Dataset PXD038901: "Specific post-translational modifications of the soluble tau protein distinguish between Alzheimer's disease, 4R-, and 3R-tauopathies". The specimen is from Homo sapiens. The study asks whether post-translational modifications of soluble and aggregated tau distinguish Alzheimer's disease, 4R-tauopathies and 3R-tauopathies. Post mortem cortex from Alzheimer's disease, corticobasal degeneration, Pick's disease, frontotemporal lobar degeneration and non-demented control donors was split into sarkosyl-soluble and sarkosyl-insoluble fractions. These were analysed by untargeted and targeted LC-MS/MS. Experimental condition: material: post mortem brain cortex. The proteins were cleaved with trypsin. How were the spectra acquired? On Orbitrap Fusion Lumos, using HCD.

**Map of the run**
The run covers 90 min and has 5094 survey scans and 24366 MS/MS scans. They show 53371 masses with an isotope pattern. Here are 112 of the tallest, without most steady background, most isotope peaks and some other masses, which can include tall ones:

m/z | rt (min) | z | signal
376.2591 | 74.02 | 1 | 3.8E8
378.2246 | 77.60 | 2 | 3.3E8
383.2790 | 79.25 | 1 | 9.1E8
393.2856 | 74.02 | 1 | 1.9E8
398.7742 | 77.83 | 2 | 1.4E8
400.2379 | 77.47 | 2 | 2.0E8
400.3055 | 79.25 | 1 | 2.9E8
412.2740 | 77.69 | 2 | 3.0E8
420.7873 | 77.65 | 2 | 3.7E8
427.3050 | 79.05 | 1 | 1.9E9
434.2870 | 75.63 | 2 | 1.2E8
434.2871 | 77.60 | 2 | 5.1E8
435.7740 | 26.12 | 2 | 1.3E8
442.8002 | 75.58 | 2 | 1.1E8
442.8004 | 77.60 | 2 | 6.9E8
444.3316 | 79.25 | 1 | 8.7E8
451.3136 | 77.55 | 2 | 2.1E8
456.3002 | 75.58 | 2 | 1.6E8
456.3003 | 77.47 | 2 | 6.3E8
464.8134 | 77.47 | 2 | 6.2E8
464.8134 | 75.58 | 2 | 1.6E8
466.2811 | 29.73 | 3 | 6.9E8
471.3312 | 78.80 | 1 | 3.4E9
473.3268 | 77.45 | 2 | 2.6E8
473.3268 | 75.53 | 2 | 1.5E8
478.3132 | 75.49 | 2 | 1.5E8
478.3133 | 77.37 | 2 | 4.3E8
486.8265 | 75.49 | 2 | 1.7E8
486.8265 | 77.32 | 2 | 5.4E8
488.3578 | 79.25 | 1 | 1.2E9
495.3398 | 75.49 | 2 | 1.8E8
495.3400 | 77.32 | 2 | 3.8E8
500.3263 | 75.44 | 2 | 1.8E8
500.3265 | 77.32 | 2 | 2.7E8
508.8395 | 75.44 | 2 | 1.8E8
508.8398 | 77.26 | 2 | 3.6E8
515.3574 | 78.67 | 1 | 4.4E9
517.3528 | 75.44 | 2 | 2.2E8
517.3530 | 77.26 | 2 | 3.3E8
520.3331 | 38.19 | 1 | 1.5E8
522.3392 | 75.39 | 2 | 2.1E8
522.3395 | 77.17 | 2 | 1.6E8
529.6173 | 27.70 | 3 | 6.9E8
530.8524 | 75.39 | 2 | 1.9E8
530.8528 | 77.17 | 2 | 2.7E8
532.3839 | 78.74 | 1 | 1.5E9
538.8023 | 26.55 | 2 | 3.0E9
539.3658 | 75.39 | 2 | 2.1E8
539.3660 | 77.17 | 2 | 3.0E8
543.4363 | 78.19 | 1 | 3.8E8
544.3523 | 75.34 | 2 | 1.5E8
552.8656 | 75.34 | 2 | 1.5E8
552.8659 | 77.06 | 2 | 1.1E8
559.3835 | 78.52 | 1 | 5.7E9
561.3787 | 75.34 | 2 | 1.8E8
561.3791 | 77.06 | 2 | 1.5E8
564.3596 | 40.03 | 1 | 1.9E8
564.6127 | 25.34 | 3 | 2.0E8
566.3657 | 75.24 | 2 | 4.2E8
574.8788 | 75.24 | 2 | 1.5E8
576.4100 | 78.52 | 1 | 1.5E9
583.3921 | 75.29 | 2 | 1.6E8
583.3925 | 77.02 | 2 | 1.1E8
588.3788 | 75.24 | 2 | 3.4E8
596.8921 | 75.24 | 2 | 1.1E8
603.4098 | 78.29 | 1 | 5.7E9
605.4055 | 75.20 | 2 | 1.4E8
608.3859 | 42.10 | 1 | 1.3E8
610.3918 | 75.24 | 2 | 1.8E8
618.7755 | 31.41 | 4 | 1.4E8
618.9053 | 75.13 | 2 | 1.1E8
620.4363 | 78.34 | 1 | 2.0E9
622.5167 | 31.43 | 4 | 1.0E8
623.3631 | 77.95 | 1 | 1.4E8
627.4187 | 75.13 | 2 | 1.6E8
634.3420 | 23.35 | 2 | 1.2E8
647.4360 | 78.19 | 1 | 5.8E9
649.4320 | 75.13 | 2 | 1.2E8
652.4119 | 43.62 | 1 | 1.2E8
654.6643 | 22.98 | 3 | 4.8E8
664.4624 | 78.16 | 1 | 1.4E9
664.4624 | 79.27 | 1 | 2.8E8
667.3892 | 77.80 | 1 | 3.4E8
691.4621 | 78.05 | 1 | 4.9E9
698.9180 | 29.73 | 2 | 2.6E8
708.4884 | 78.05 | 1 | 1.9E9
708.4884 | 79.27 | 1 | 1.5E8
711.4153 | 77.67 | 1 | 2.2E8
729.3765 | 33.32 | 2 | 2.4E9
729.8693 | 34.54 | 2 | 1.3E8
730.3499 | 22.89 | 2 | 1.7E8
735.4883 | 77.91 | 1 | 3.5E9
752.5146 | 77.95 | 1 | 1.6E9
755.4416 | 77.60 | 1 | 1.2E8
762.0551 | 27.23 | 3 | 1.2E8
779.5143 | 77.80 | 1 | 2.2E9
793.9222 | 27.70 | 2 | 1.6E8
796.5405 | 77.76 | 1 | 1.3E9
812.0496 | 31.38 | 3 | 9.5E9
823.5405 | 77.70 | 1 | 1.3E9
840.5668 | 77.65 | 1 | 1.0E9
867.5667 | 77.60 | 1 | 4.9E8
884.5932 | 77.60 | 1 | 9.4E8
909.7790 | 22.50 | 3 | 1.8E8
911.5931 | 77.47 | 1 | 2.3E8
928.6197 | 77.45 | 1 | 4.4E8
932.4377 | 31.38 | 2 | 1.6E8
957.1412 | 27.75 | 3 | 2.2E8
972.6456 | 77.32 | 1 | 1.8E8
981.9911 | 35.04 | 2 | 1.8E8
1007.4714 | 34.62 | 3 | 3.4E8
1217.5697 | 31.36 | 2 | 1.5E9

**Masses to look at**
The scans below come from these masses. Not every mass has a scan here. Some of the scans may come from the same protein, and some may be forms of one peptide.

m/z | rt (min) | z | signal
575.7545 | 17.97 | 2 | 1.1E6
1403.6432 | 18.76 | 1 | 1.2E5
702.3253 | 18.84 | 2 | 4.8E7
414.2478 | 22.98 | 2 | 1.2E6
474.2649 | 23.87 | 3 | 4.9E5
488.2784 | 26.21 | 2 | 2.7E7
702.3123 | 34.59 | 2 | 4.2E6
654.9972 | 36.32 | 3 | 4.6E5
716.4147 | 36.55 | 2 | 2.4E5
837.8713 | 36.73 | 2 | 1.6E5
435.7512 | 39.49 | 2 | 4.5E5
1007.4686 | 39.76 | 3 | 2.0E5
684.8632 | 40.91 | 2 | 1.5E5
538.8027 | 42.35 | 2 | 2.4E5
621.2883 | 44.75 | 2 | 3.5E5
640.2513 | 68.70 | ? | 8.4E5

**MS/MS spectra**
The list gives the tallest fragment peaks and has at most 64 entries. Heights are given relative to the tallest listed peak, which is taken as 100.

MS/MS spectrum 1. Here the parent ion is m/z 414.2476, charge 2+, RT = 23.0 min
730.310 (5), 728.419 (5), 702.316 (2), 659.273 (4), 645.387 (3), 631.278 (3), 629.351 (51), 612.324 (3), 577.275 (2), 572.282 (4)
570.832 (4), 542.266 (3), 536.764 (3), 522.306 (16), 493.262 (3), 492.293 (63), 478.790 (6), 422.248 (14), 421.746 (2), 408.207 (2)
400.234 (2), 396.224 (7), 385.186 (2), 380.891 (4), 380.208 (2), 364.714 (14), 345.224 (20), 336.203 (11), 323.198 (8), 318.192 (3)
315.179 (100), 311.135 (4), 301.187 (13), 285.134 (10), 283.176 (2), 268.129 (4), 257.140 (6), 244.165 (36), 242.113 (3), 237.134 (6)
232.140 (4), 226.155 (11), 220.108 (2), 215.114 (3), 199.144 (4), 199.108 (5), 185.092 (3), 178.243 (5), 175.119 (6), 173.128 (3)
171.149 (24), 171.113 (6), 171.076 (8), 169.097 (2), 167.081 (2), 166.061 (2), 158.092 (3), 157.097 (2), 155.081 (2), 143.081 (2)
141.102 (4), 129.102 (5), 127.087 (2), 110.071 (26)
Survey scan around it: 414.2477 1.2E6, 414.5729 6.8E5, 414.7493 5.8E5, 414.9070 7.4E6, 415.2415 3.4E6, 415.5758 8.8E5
Assignments:
175.119 → y(1) +R
232.140 → y(2) +G
345.224 → y(3) +L
492.293 → y(4) +F
629.351 → y(5) +H
315.179 → y(5)++
728.419 → y(6) +V
364.714 → y(6)++
199.144 → b(2) +VV
336.203 → b(3) +H
158.092 → y(1)-NH3
215.114 → y(2)-NH3
612.324 → y(5)-NH3
318.192 → b(3)-H2O
171.149 → a(2)
171.113 → internal LG
237.134 → internal VH
257.140 → internal HF-CO
285.134 → internal HF
110.071 → imm H
Call: VVHFLGR (confident, 99%)

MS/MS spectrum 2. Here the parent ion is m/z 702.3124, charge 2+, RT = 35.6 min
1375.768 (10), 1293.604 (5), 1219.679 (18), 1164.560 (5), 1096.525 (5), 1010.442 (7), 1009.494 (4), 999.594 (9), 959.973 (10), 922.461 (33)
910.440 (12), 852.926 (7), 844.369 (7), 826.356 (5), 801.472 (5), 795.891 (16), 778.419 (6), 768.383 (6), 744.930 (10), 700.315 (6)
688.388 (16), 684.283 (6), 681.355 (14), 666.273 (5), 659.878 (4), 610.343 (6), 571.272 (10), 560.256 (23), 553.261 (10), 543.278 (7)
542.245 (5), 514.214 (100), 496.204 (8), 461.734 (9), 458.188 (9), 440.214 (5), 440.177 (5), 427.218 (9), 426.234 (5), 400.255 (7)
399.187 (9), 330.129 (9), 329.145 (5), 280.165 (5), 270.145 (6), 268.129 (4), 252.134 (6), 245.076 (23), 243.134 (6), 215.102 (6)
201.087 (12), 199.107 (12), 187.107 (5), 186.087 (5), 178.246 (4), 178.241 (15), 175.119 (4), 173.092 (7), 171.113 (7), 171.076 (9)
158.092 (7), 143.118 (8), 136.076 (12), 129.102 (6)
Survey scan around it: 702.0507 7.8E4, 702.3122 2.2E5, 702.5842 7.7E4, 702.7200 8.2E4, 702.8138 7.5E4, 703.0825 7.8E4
Assignments:
560.256 → y(5)
201.087 → b(2) +AE
330.129 → b(3) +E
458.188 → b(5) +AG
571.272 → b(6) +I
844.369 → b(9) +GDT
245.076 → y(2)-H2O
542.245 → y(5)-H2O
440.177 → b(5)-H2O
553.261 → b(6)-H2O
826.356 → b(9)-H2O
1010.442 → b(11)-H2O
173.092 → a(2)
543.278 → a(6)
427.218 → internal PSLE
Call: AEEAGIGDTPSLED (probable, 90%)

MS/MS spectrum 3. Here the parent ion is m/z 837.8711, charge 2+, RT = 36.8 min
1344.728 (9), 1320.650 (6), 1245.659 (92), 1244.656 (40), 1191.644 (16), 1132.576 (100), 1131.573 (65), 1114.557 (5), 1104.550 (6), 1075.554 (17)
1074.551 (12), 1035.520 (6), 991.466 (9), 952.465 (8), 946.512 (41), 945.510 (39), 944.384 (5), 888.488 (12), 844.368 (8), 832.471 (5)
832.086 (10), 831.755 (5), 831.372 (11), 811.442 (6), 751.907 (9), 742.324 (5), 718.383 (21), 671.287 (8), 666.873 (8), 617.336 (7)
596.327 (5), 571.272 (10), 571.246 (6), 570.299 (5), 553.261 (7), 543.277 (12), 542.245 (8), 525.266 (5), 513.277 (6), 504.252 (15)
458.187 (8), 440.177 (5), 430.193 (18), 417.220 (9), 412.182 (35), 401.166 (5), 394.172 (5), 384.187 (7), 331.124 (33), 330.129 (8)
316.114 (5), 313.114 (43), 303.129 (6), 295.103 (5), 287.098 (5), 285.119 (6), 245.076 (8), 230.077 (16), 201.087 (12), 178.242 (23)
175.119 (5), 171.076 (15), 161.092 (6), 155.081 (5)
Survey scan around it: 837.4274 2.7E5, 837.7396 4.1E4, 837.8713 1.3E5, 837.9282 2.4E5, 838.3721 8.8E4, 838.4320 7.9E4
Compared with scan 2, this peptide measures about 271.12 Da heavier. Recurring here: scan 2's b(2), b(3), b(5), b(6) and b(9). Shifted by that mass: scan 2's y(5) to 831.372 (y(8) here).
Assignments:
161.092 → y(2) +AA
831.372 → y(8)
201.087 → b(2) +AE
330.129 → b(3) +E
401.166 → b(4) +A
458.187 → b(5) +G
571.272 → b(6) +I
844.368 → b(9) +GDT
440.177 → b(5)-H2O
553.261 → b(6)-H2O
430.193 → a(5)
543.277 → a(6)
Call: AEEAGIGDTPSLEDEAA (probable, 90%)

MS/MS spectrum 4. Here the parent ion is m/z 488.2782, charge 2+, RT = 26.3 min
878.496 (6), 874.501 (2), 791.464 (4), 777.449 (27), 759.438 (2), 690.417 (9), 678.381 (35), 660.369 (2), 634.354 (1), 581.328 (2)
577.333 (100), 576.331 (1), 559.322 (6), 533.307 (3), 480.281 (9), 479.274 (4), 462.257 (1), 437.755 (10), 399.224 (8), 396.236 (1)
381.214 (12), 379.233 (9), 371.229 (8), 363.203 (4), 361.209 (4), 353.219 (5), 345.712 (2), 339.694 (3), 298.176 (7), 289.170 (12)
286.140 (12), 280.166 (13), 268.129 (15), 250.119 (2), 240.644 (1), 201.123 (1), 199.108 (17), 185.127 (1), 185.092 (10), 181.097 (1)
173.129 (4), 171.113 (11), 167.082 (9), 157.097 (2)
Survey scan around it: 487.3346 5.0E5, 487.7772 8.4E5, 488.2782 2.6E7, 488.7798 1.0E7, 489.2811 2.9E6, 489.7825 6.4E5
Assignments:
185.127 → y(1) +R[+10.0083]
379.233 → y(3) +PP
480.281 → y(4) +T
240.644 → y(4)++
371.229 → y(6)-H2O++
479.274 → p-H2O++
Call: DTLR[+10.0083]TPPR[+10.0083] (unlikely, 30%)

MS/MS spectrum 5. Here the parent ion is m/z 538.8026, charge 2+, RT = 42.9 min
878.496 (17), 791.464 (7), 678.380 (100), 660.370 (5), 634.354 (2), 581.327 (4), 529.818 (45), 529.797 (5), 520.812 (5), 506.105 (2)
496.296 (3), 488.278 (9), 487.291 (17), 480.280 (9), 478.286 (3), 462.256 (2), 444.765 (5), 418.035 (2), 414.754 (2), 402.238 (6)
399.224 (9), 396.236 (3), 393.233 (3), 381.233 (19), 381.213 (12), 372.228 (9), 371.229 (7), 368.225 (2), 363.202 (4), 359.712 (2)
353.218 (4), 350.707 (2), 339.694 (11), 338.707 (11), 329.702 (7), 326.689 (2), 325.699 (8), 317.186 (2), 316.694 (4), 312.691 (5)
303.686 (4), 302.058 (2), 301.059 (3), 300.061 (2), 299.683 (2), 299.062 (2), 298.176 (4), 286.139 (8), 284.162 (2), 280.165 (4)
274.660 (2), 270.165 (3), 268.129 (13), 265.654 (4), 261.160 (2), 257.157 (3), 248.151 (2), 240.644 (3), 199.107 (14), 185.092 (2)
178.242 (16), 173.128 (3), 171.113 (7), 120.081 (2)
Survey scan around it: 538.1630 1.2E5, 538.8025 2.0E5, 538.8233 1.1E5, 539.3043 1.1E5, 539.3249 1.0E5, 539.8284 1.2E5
Assignments:
480.280 → y(4)
581.327 → y(5) +T
678.380 → y(6) +P
339.694 → y(6)++
791.464 → y(7) +L
396.236 → y(7)++
878.496 → y(8) +S
488.278 → y(9)++ +P
199.107 → b(2) +TP
286.139 → b(3) +S
399.224 → b(4) +L
660.370 → y(6)-H2O
268.129 → b(3)-H2O
381.213 → b(4)-H2O
171.113 → a(2)
371.229 → a(4)
529.797 → p-H2O++
185.092 → internal PS
280.165 → internal PSL-H2O
298.176 → internal PSL
Call: TPSLPTPPTR[+10.0083] (confident, 99%)

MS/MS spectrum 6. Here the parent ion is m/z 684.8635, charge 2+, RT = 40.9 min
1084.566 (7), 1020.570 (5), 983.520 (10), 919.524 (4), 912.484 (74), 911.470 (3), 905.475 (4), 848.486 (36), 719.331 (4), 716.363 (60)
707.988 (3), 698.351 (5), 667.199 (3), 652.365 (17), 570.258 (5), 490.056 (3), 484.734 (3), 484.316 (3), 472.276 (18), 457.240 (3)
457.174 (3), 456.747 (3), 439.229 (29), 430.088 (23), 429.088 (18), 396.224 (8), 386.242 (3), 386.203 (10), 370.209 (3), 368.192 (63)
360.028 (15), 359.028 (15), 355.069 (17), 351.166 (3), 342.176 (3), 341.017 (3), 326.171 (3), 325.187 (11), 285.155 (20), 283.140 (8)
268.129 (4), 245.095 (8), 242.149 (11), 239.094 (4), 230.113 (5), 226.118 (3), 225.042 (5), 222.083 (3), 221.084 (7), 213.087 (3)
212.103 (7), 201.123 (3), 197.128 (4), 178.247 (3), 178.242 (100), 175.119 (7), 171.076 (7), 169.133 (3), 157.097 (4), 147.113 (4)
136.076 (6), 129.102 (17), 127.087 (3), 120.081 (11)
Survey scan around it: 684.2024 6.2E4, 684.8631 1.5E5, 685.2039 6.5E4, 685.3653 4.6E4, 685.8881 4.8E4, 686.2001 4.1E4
Assignments:
147.113 → y(1) +K
472.276 → y(4) +PDL
716.363 → y(6) +PM[+15.9949]
912.484 → y(8) +PV
456.747 → y(8)++
983.520 → y(9) +A
1084.566 → y(10) +T
157.097 → b(1) +[+43.0058]-L
285.155 → b(2) +Q
386.203 → b(3) +T
457.240 → b(4) +A
652.365 → y(6)-CH4SO
698.351 → y(6)-H2O
848.486 → y(8)-CH4SO
919.524 → y(9)-CH4SO
1020.570 → y(10)-CH4SO
268.129 → b(2)-NH3
368.192 → b(3)-H2O
439.229 → b(4)-H2O
129.102 → a(1)
169.133 → internal PV-CO
197.128 → internal PV
212.103 → internal QT-H2O
213.087 → internal PD
230.113 → internal QT
245.095 → internal PM[+15.9949]
326.171 → internal PDL
457.174 → internal PM[+15.9949]PD
570.258 → internal PM[+15.9949]PDL
Call: [+43.0058]-LQTAPVPM[+15.9949]PDLK (possible, 60%); [+43.0058]-LQTAPVP[+15.9949]MPDLK (unlikely, 25%)

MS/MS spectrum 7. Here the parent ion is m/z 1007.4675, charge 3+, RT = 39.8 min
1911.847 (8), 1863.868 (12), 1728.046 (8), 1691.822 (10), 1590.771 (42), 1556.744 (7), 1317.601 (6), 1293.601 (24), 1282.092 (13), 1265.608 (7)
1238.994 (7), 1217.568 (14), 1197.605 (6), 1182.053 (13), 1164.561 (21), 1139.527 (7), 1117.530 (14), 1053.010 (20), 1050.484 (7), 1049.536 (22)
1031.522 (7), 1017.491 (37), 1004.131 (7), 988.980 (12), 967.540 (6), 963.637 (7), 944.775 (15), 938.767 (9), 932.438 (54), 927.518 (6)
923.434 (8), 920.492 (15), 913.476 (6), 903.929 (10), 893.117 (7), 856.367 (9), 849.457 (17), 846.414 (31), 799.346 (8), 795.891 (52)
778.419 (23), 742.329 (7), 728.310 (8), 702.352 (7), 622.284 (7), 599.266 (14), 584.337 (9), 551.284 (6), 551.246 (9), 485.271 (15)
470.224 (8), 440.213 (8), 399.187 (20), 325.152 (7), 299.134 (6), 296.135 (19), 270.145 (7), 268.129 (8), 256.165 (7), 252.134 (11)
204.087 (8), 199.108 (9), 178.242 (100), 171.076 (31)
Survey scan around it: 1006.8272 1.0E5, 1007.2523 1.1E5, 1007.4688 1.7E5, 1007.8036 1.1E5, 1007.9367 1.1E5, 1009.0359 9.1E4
Assignments:
256.165 → y(2) +AR[+10.0083]
485.271 → y(4) +TQ
584.337 → y(5) +V
778.419 → y(7) +GH
849.457 → y(8) +A
920.492 → y(9) +A
1049.536 → y(10) +E
1164.561 → y(11) +D
1293.601 → y(12) +E
1590.771 → y(15) +PSL
795.891 → y(15)++
1691.822 → y(16) +T
846.414 → y(16)++
903.929 → y(17)++ +D
1863.868 → y(18) +G
932.438 → y(18)++
988.980 → y(19)++ +I
1017.491 → y(20)++ +G
1053.010 → y(21)++ +A
1117.530 → y(22)++ +E
1182.053 → y(23)++ +E
1217.568 → y(24)++ +A
1282.092 → y(25)++ +E
1317.601 → y(26)++ +A
944.775 → y(28)+++ +PT
1031.522 → y(10)-H2O
923.434 → y(18)-H2O++
171.076 → b(2)-H2O
268.129 → b(3)-H2O
440.213 → b(5)-H2O
1139.527 → b(12)-H2O
199.108 → internal TP
252.134 → internal PTA-H2O
270.145 → internal PTA
399.187 → internal PTAE
470.224 → internal PTAEA
599.266 → internal PTAEAE
Call: STPTAEAEEAGIGDTPSLEDEAAGHVTQAR[+10.0083] (confident, 99%)

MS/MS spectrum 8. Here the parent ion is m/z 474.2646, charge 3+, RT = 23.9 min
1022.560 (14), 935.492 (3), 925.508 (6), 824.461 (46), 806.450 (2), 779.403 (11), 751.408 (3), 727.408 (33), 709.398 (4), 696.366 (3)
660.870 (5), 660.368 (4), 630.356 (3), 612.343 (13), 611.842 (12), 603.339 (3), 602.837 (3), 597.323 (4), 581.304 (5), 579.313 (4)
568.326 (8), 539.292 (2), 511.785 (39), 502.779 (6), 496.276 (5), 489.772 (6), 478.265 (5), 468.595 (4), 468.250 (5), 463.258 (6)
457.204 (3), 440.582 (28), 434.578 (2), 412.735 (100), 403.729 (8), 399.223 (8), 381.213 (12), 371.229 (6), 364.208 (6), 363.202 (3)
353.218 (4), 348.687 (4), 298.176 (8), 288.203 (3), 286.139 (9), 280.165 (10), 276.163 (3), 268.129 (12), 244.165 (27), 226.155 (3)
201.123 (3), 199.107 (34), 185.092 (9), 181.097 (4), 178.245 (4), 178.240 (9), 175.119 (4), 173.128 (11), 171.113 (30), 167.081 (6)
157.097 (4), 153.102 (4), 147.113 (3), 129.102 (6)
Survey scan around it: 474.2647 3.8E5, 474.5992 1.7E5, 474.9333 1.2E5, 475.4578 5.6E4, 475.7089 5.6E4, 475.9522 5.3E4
Compared with scan 5, this peptide measures about 344.18 Da heavier. Shared peaks include that scan's b(2), b(3) and b(4). Shifted by that mass, divided by the ion's charge: scan 5's y(4) to 824.461 (y(7) here), y(5) to 925.508 (y(8) here), y(6) to 1022.560 (y(9) here), y(6)++ to 511.785 (y(9)++ here), y(7)++ to 568.326 (y(10)++ here).
Assignments:
147.113 → y(1) +K
244.165 → y(2) +P
630.356 → y(5) +TRE
727.408 → y(6) +P
364.208 → y(6)++
824.461 → y(7) +P
412.735 → y(7)++
925.508 → y(8) +T
463.258 → y(8)++
1022.560 → y(9) +P
511.785 → y(9)++
568.326 → y(10)++ +L
611.842 → y(11)++ +S
660.368 → y(12)++ +P
440.582 → y(12)+++
199.107 → b(2) +TP
286.139 → b(3) +S
399.223 → b(4) +L
496.276 → b(5) +P
597.323 → b(6) +T
129.102 → y(1)-H2O
226.155 → y(2)-H2O
612.343 → y(5)-H2O
709.398 → y(6)-H2O
806.450 → y(7)-H2O
403.729 → y(7)-H2O++
502.779 → y(9)-H2O++
602.837 → y(11)-H2O++
181.097 → b(2)-H2O
268.129 → b(3)-H2O
381.213 → b(4)-H2O
478.265 → b(5)-H2O
579.313 → b(6)-H2O
171.113 → a(2)
371.229 → a(4)
157.097 → internal PS-CO
167.081 → internal PS-H2O
173.128 → internal SL-CO
185.092 → internal PS
201.123 → internal SL
280.165 → internal PSL-H2O
298.176 → internal PSL
581.304 → internal PPTRE
603.339 → y(11)-H2O++ 13C
660.870 → y(12)++ 13C
Call: TPSLPTPPTREPK (confident, 99%)

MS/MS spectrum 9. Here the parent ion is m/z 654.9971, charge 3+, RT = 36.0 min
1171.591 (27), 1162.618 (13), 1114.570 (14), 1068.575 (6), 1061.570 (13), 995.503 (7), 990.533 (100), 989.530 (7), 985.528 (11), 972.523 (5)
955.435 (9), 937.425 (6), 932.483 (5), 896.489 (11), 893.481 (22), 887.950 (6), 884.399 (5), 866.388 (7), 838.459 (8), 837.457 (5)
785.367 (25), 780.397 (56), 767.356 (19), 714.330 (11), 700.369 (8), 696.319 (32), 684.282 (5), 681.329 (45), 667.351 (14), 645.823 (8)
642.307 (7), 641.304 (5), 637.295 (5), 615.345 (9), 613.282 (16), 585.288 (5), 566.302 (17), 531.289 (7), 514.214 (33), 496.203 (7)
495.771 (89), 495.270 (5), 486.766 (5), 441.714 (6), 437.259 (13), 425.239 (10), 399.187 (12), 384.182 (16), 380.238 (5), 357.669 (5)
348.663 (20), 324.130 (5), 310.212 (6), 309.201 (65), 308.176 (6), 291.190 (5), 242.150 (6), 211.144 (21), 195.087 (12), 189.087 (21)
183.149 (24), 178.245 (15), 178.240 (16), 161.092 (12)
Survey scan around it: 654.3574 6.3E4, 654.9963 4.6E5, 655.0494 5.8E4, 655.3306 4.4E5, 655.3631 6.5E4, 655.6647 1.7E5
Assignments:
309.201 → y(3) +PGK[+8.0142]
380.238 → y(4) +A
437.259 → y(5) +G
566.302 → y(6) +E
681.329 → y(7) +D
780.397 → y(8) +V
893.481 → y(9) +L
990.533 → y(10) +P
495.771 → y(10)++
1061.570 → y(11) +A
531.289 → y(11)++
1162.618 → y(12) +T
887.950 → y(18)++
189.087 → b(2) +ST
291.190 → y(3)-H2O
972.523 → y(10)-H2O
486.766 → y(10)-H2O++
684.282 → b(7)-H2O
884.399 → b(9)-H2O
955.435 → b(10)-H2O
161.092 → a(2)
183.149 → internal PL-CO
211.144 → internal PL
310.212 → internal PLV
399.187 → internal PTAE
425.239 → internal PLVD
514.214 → internal PTAED
613.282 → internal PTAEDV
Call: STPTAEDVTAPLVDEGAPGK[+8.0142] (confident, 99%)

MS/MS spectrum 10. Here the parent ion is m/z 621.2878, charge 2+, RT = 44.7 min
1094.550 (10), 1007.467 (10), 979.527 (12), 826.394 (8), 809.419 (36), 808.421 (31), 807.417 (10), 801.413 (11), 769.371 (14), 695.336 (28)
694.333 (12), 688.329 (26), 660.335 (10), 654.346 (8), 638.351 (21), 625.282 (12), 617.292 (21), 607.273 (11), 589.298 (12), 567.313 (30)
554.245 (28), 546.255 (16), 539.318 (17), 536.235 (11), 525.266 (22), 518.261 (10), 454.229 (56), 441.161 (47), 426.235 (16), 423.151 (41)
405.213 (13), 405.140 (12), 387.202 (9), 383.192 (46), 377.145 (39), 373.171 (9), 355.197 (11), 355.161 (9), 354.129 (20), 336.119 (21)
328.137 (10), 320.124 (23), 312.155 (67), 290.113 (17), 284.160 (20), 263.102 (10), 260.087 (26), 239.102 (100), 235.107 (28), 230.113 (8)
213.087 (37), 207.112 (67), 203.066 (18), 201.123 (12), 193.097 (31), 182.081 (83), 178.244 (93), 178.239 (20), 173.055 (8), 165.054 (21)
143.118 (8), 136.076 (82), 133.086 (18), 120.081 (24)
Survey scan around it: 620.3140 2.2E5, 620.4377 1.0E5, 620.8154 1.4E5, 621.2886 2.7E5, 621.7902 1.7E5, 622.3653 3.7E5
Assignments:
182.081 → y(1) +Y
239.102 → y(2) +G
354.129 → y(3) +D
441.161 → y(4) +S
554.245 → y(5) +L
625.282 → y(6) +A
1007.467 → y(10)
235.107 → b(2) +AY
546.255 → b(5) +PDV
617.292 → b(6) +A
688.329 → b(7) +A
801.413 → b(8) +L
336.119 → y(3)-H2O
423.151 → y(4)-H2O
536.235 → y(5)-H2O
607.273 → y(6)-H2O
207.112 → a(2)
518.261 → a(5)
589.298 → a(6)
660.335 → a(7)
260.087 → internal SDG
312.155 → internal PDV
373.171 → internal LSDG
383.192 → internal PDVA
454.229 → internal PDVAA
567.313 → internal PDVAAL
136.076 → imm Y
Call: AYPDVAALSDGY (confident, 99%)

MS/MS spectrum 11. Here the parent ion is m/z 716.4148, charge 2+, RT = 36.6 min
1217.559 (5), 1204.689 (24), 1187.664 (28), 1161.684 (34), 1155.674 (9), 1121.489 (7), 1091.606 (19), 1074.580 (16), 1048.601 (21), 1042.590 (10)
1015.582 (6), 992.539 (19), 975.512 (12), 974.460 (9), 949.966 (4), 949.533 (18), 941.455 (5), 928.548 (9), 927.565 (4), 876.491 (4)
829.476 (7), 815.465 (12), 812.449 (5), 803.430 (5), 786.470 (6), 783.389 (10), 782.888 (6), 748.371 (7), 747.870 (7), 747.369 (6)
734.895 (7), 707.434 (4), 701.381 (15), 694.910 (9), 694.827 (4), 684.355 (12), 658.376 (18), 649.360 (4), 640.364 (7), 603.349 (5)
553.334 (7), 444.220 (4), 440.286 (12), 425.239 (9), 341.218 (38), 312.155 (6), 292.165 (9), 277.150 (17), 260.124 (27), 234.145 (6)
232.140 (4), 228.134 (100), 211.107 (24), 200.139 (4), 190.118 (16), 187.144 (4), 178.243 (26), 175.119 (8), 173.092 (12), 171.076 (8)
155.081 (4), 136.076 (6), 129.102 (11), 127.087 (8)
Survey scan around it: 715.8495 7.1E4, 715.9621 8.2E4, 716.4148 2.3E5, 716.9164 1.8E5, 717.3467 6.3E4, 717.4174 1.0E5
Assignments: none made
Call: no peptide assigned

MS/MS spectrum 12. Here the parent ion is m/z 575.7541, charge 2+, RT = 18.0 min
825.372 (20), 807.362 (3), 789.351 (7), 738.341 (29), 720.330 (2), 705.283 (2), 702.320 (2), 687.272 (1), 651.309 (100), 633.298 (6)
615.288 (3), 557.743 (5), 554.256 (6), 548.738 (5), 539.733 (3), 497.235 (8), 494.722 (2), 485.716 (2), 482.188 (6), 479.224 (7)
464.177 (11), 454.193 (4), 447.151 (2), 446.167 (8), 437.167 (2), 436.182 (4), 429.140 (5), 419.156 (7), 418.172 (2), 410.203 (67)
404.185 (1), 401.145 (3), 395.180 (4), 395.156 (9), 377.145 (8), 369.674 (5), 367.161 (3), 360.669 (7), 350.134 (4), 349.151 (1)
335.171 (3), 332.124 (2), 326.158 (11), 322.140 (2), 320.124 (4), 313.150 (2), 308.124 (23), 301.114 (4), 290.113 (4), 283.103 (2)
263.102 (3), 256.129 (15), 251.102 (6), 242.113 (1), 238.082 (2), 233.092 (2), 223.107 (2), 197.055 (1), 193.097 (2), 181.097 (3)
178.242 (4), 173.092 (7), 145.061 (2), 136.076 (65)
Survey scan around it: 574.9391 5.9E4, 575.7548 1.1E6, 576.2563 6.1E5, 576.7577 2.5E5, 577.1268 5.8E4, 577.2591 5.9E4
Assignments:
173.092 → y(2) +PG
145.061 → b(2) +SG
308.124 → b(3) +Y
395.156 → b(4) +S
482.188 → b(5) +S
256.129 → y(3)-H2O
313.150 → y(4)-H2O
410.203 → y(5)-H2O
497.235 → y(6)-H2O
554.256 → y(7)-H2O
651.309 → y(8)-H2O
738.341 → y(9)-H2O
825.372 → y(10)-H2O
290.113 → b(3)-H2O
377.145 → b(4)-H2O
464.177 → b(5)-H2O
705.283 → b(8)-H2O
367.161 → a(4)
454.193 → a(5)
223.107 → internal YS-CO
233.092 → internal YS-H2O
242.113 → internal SPG
251.102 → internal YS
136.076 → imm Y
Call: SGYSSPGSPGTPG (likely, 75%)

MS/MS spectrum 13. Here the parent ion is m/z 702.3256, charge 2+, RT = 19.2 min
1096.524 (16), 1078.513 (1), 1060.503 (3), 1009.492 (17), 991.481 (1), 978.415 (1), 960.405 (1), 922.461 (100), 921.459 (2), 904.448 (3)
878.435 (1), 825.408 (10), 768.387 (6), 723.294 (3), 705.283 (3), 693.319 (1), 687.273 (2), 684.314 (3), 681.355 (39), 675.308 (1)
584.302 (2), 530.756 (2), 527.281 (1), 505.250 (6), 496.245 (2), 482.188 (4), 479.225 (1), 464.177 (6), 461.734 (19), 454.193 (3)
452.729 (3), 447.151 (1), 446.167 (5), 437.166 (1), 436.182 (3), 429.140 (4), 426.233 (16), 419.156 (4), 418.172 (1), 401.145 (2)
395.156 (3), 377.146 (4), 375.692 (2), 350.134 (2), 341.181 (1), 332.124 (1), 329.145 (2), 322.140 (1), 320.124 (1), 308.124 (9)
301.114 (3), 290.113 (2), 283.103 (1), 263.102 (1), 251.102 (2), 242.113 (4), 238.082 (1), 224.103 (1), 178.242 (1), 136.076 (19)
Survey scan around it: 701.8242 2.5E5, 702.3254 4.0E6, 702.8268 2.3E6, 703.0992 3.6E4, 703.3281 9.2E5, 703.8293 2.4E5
Assignments:
426.233 → y(4)
527.281 → y(5) +T
584.302 → y(6) +G
681.355 → y(7) +P
341.181 → y(7)++
768.387 → y(8) +S
825.408 → y(9) +G
922.461 → y(10) +P
461.734 → y(10)++
1009.492 → y(11) +S
505.250 → y(11)++
1096.524 → y(12) +S
308.124 → b(3) +SGY
395.156 → b(4) +S
482.188 → b(5) +S
723.294 → b(8) +PGS
978.415 → b(11) +PGT
375.692 → y(8)-H2O++
904.448 → y(10)-H2O
452.729 → y(10)-H2O++
991.481 → y(11)-H2O
496.245 → y(11)-H2O++
1078.513 → y(12)-H2O
290.113 → b(3)-H2O
377.146 → b(4)-H2O
464.177 → b(5)-H2O
705.283 → b(8)-H2O
960.405 → b(11)-H2O
454.193 → a(5)
693.319 → p-H2O++
224.103 → internal SPG-H2O
242.113 → internal SPG
251.102 → internal YS
329.145 → internal SSPG
136.076 → imm Y
Call: SGYSSPGSPGTPGSR[+10.0083] (confident, 99%)

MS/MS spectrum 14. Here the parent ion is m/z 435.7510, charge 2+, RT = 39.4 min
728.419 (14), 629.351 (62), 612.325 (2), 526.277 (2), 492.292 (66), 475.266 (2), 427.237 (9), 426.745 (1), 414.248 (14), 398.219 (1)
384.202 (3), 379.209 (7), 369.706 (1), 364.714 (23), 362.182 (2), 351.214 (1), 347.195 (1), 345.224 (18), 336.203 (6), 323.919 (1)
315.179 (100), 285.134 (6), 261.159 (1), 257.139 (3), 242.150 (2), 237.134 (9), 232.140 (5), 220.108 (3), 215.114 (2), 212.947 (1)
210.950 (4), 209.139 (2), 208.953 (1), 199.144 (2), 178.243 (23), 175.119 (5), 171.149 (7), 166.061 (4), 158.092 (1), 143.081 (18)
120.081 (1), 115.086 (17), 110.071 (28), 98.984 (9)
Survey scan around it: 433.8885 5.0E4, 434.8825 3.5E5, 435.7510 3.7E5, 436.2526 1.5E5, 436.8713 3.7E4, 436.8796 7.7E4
Relative to scan 1, this peptide measures about 43.01 Da heavier. The peaks in common include scan 1's y(1), y(2), y(3), y(4), y(5), y(5)++, y(6) and y(6)++. Moved by the same mass: scan 1's b(2) to 242.150, b(3) to 379.209.
Assignments:
175.119 → y(1) +R
232.140 → y(2) +G
345.224 → y(3) +L
492.292 → y(4) +F
629.351 → y(5) +H
315.179 → y(5)++
728.419 → y(6) +V
364.714 → y(6)++
143.081 → b(1) +[+43.0058]-V
242.150 → b(2) +V
379.209 → b(3) +H
526.277 → b(4) +F
158.092 → y(1)-NH3
215.114 → y(2)-NH3
475.266 → y(4)-NH3
612.325 → y(5)-NH3
115.086 → a(1)
351.214 → a(3)
426.745 → p-H2O++
427.237 → p-NH3++
209.139 → internal VH-CO
237.134 → internal VH
257.139 → internal HF-CO
261.159 → internal FL
285.134 → internal HF
384.202 → internal VHF
398.219 → internal HFL
110.071 → imm H
120.081 → imm F
Call: [+43.0058]-VVHFLGR (probable, 90%)

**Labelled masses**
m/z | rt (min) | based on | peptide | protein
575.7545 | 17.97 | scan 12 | SGYSSPGSPGTPG (uncertain) | MAPT, if the peptide is right
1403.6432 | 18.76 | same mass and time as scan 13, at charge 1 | SGYSSPGSPGTPGSR[+10.0083] | MAPT
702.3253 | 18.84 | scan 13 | SGYSSPGSPGTPGSR[+10.0083] | MAPT
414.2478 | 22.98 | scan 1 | VVHFLGR | GYG1
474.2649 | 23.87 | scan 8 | TPSLPTPPTREPK | MAPT
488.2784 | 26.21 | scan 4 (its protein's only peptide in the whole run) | DTLR[+10.0083]TPPR[+10.0083] (only a guess) | SRRM2, if the peptide is right (rests on one peptide)
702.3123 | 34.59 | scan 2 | AEEAGIGDTPSLED | MAPT
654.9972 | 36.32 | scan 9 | STPTAEDVTAPLVDEGAPGK[+8.0142] | MAPT
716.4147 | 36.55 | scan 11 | not assigned | -
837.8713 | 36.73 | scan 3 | AEEAGIGDTPSLEDEAA | MAPT
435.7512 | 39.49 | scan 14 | [+43.0058]-VVHFLGR | GYG1
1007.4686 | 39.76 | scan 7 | STPTAEAEEAGIGDTPSLEDEAAGHVTQAR[+10.0083] | a variant or close relative of MAPT
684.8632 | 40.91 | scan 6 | [+43.0058]-LQTAPVPM[+15.9949]PDLK (site uncertain) | MAPT
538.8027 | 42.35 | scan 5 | TPSLPTPPTR[+10.0083] | MAPT
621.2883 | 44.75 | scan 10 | AYPDVAALSDGY | TPP1
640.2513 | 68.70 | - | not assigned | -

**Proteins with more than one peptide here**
- Scans 2, 3, 5, 6, 7, 8, 9 and 13: 8 peptides of Microtubule-associated protein tau (MAPT, P10636) or of its close relatives. Scan 12 may belong here too.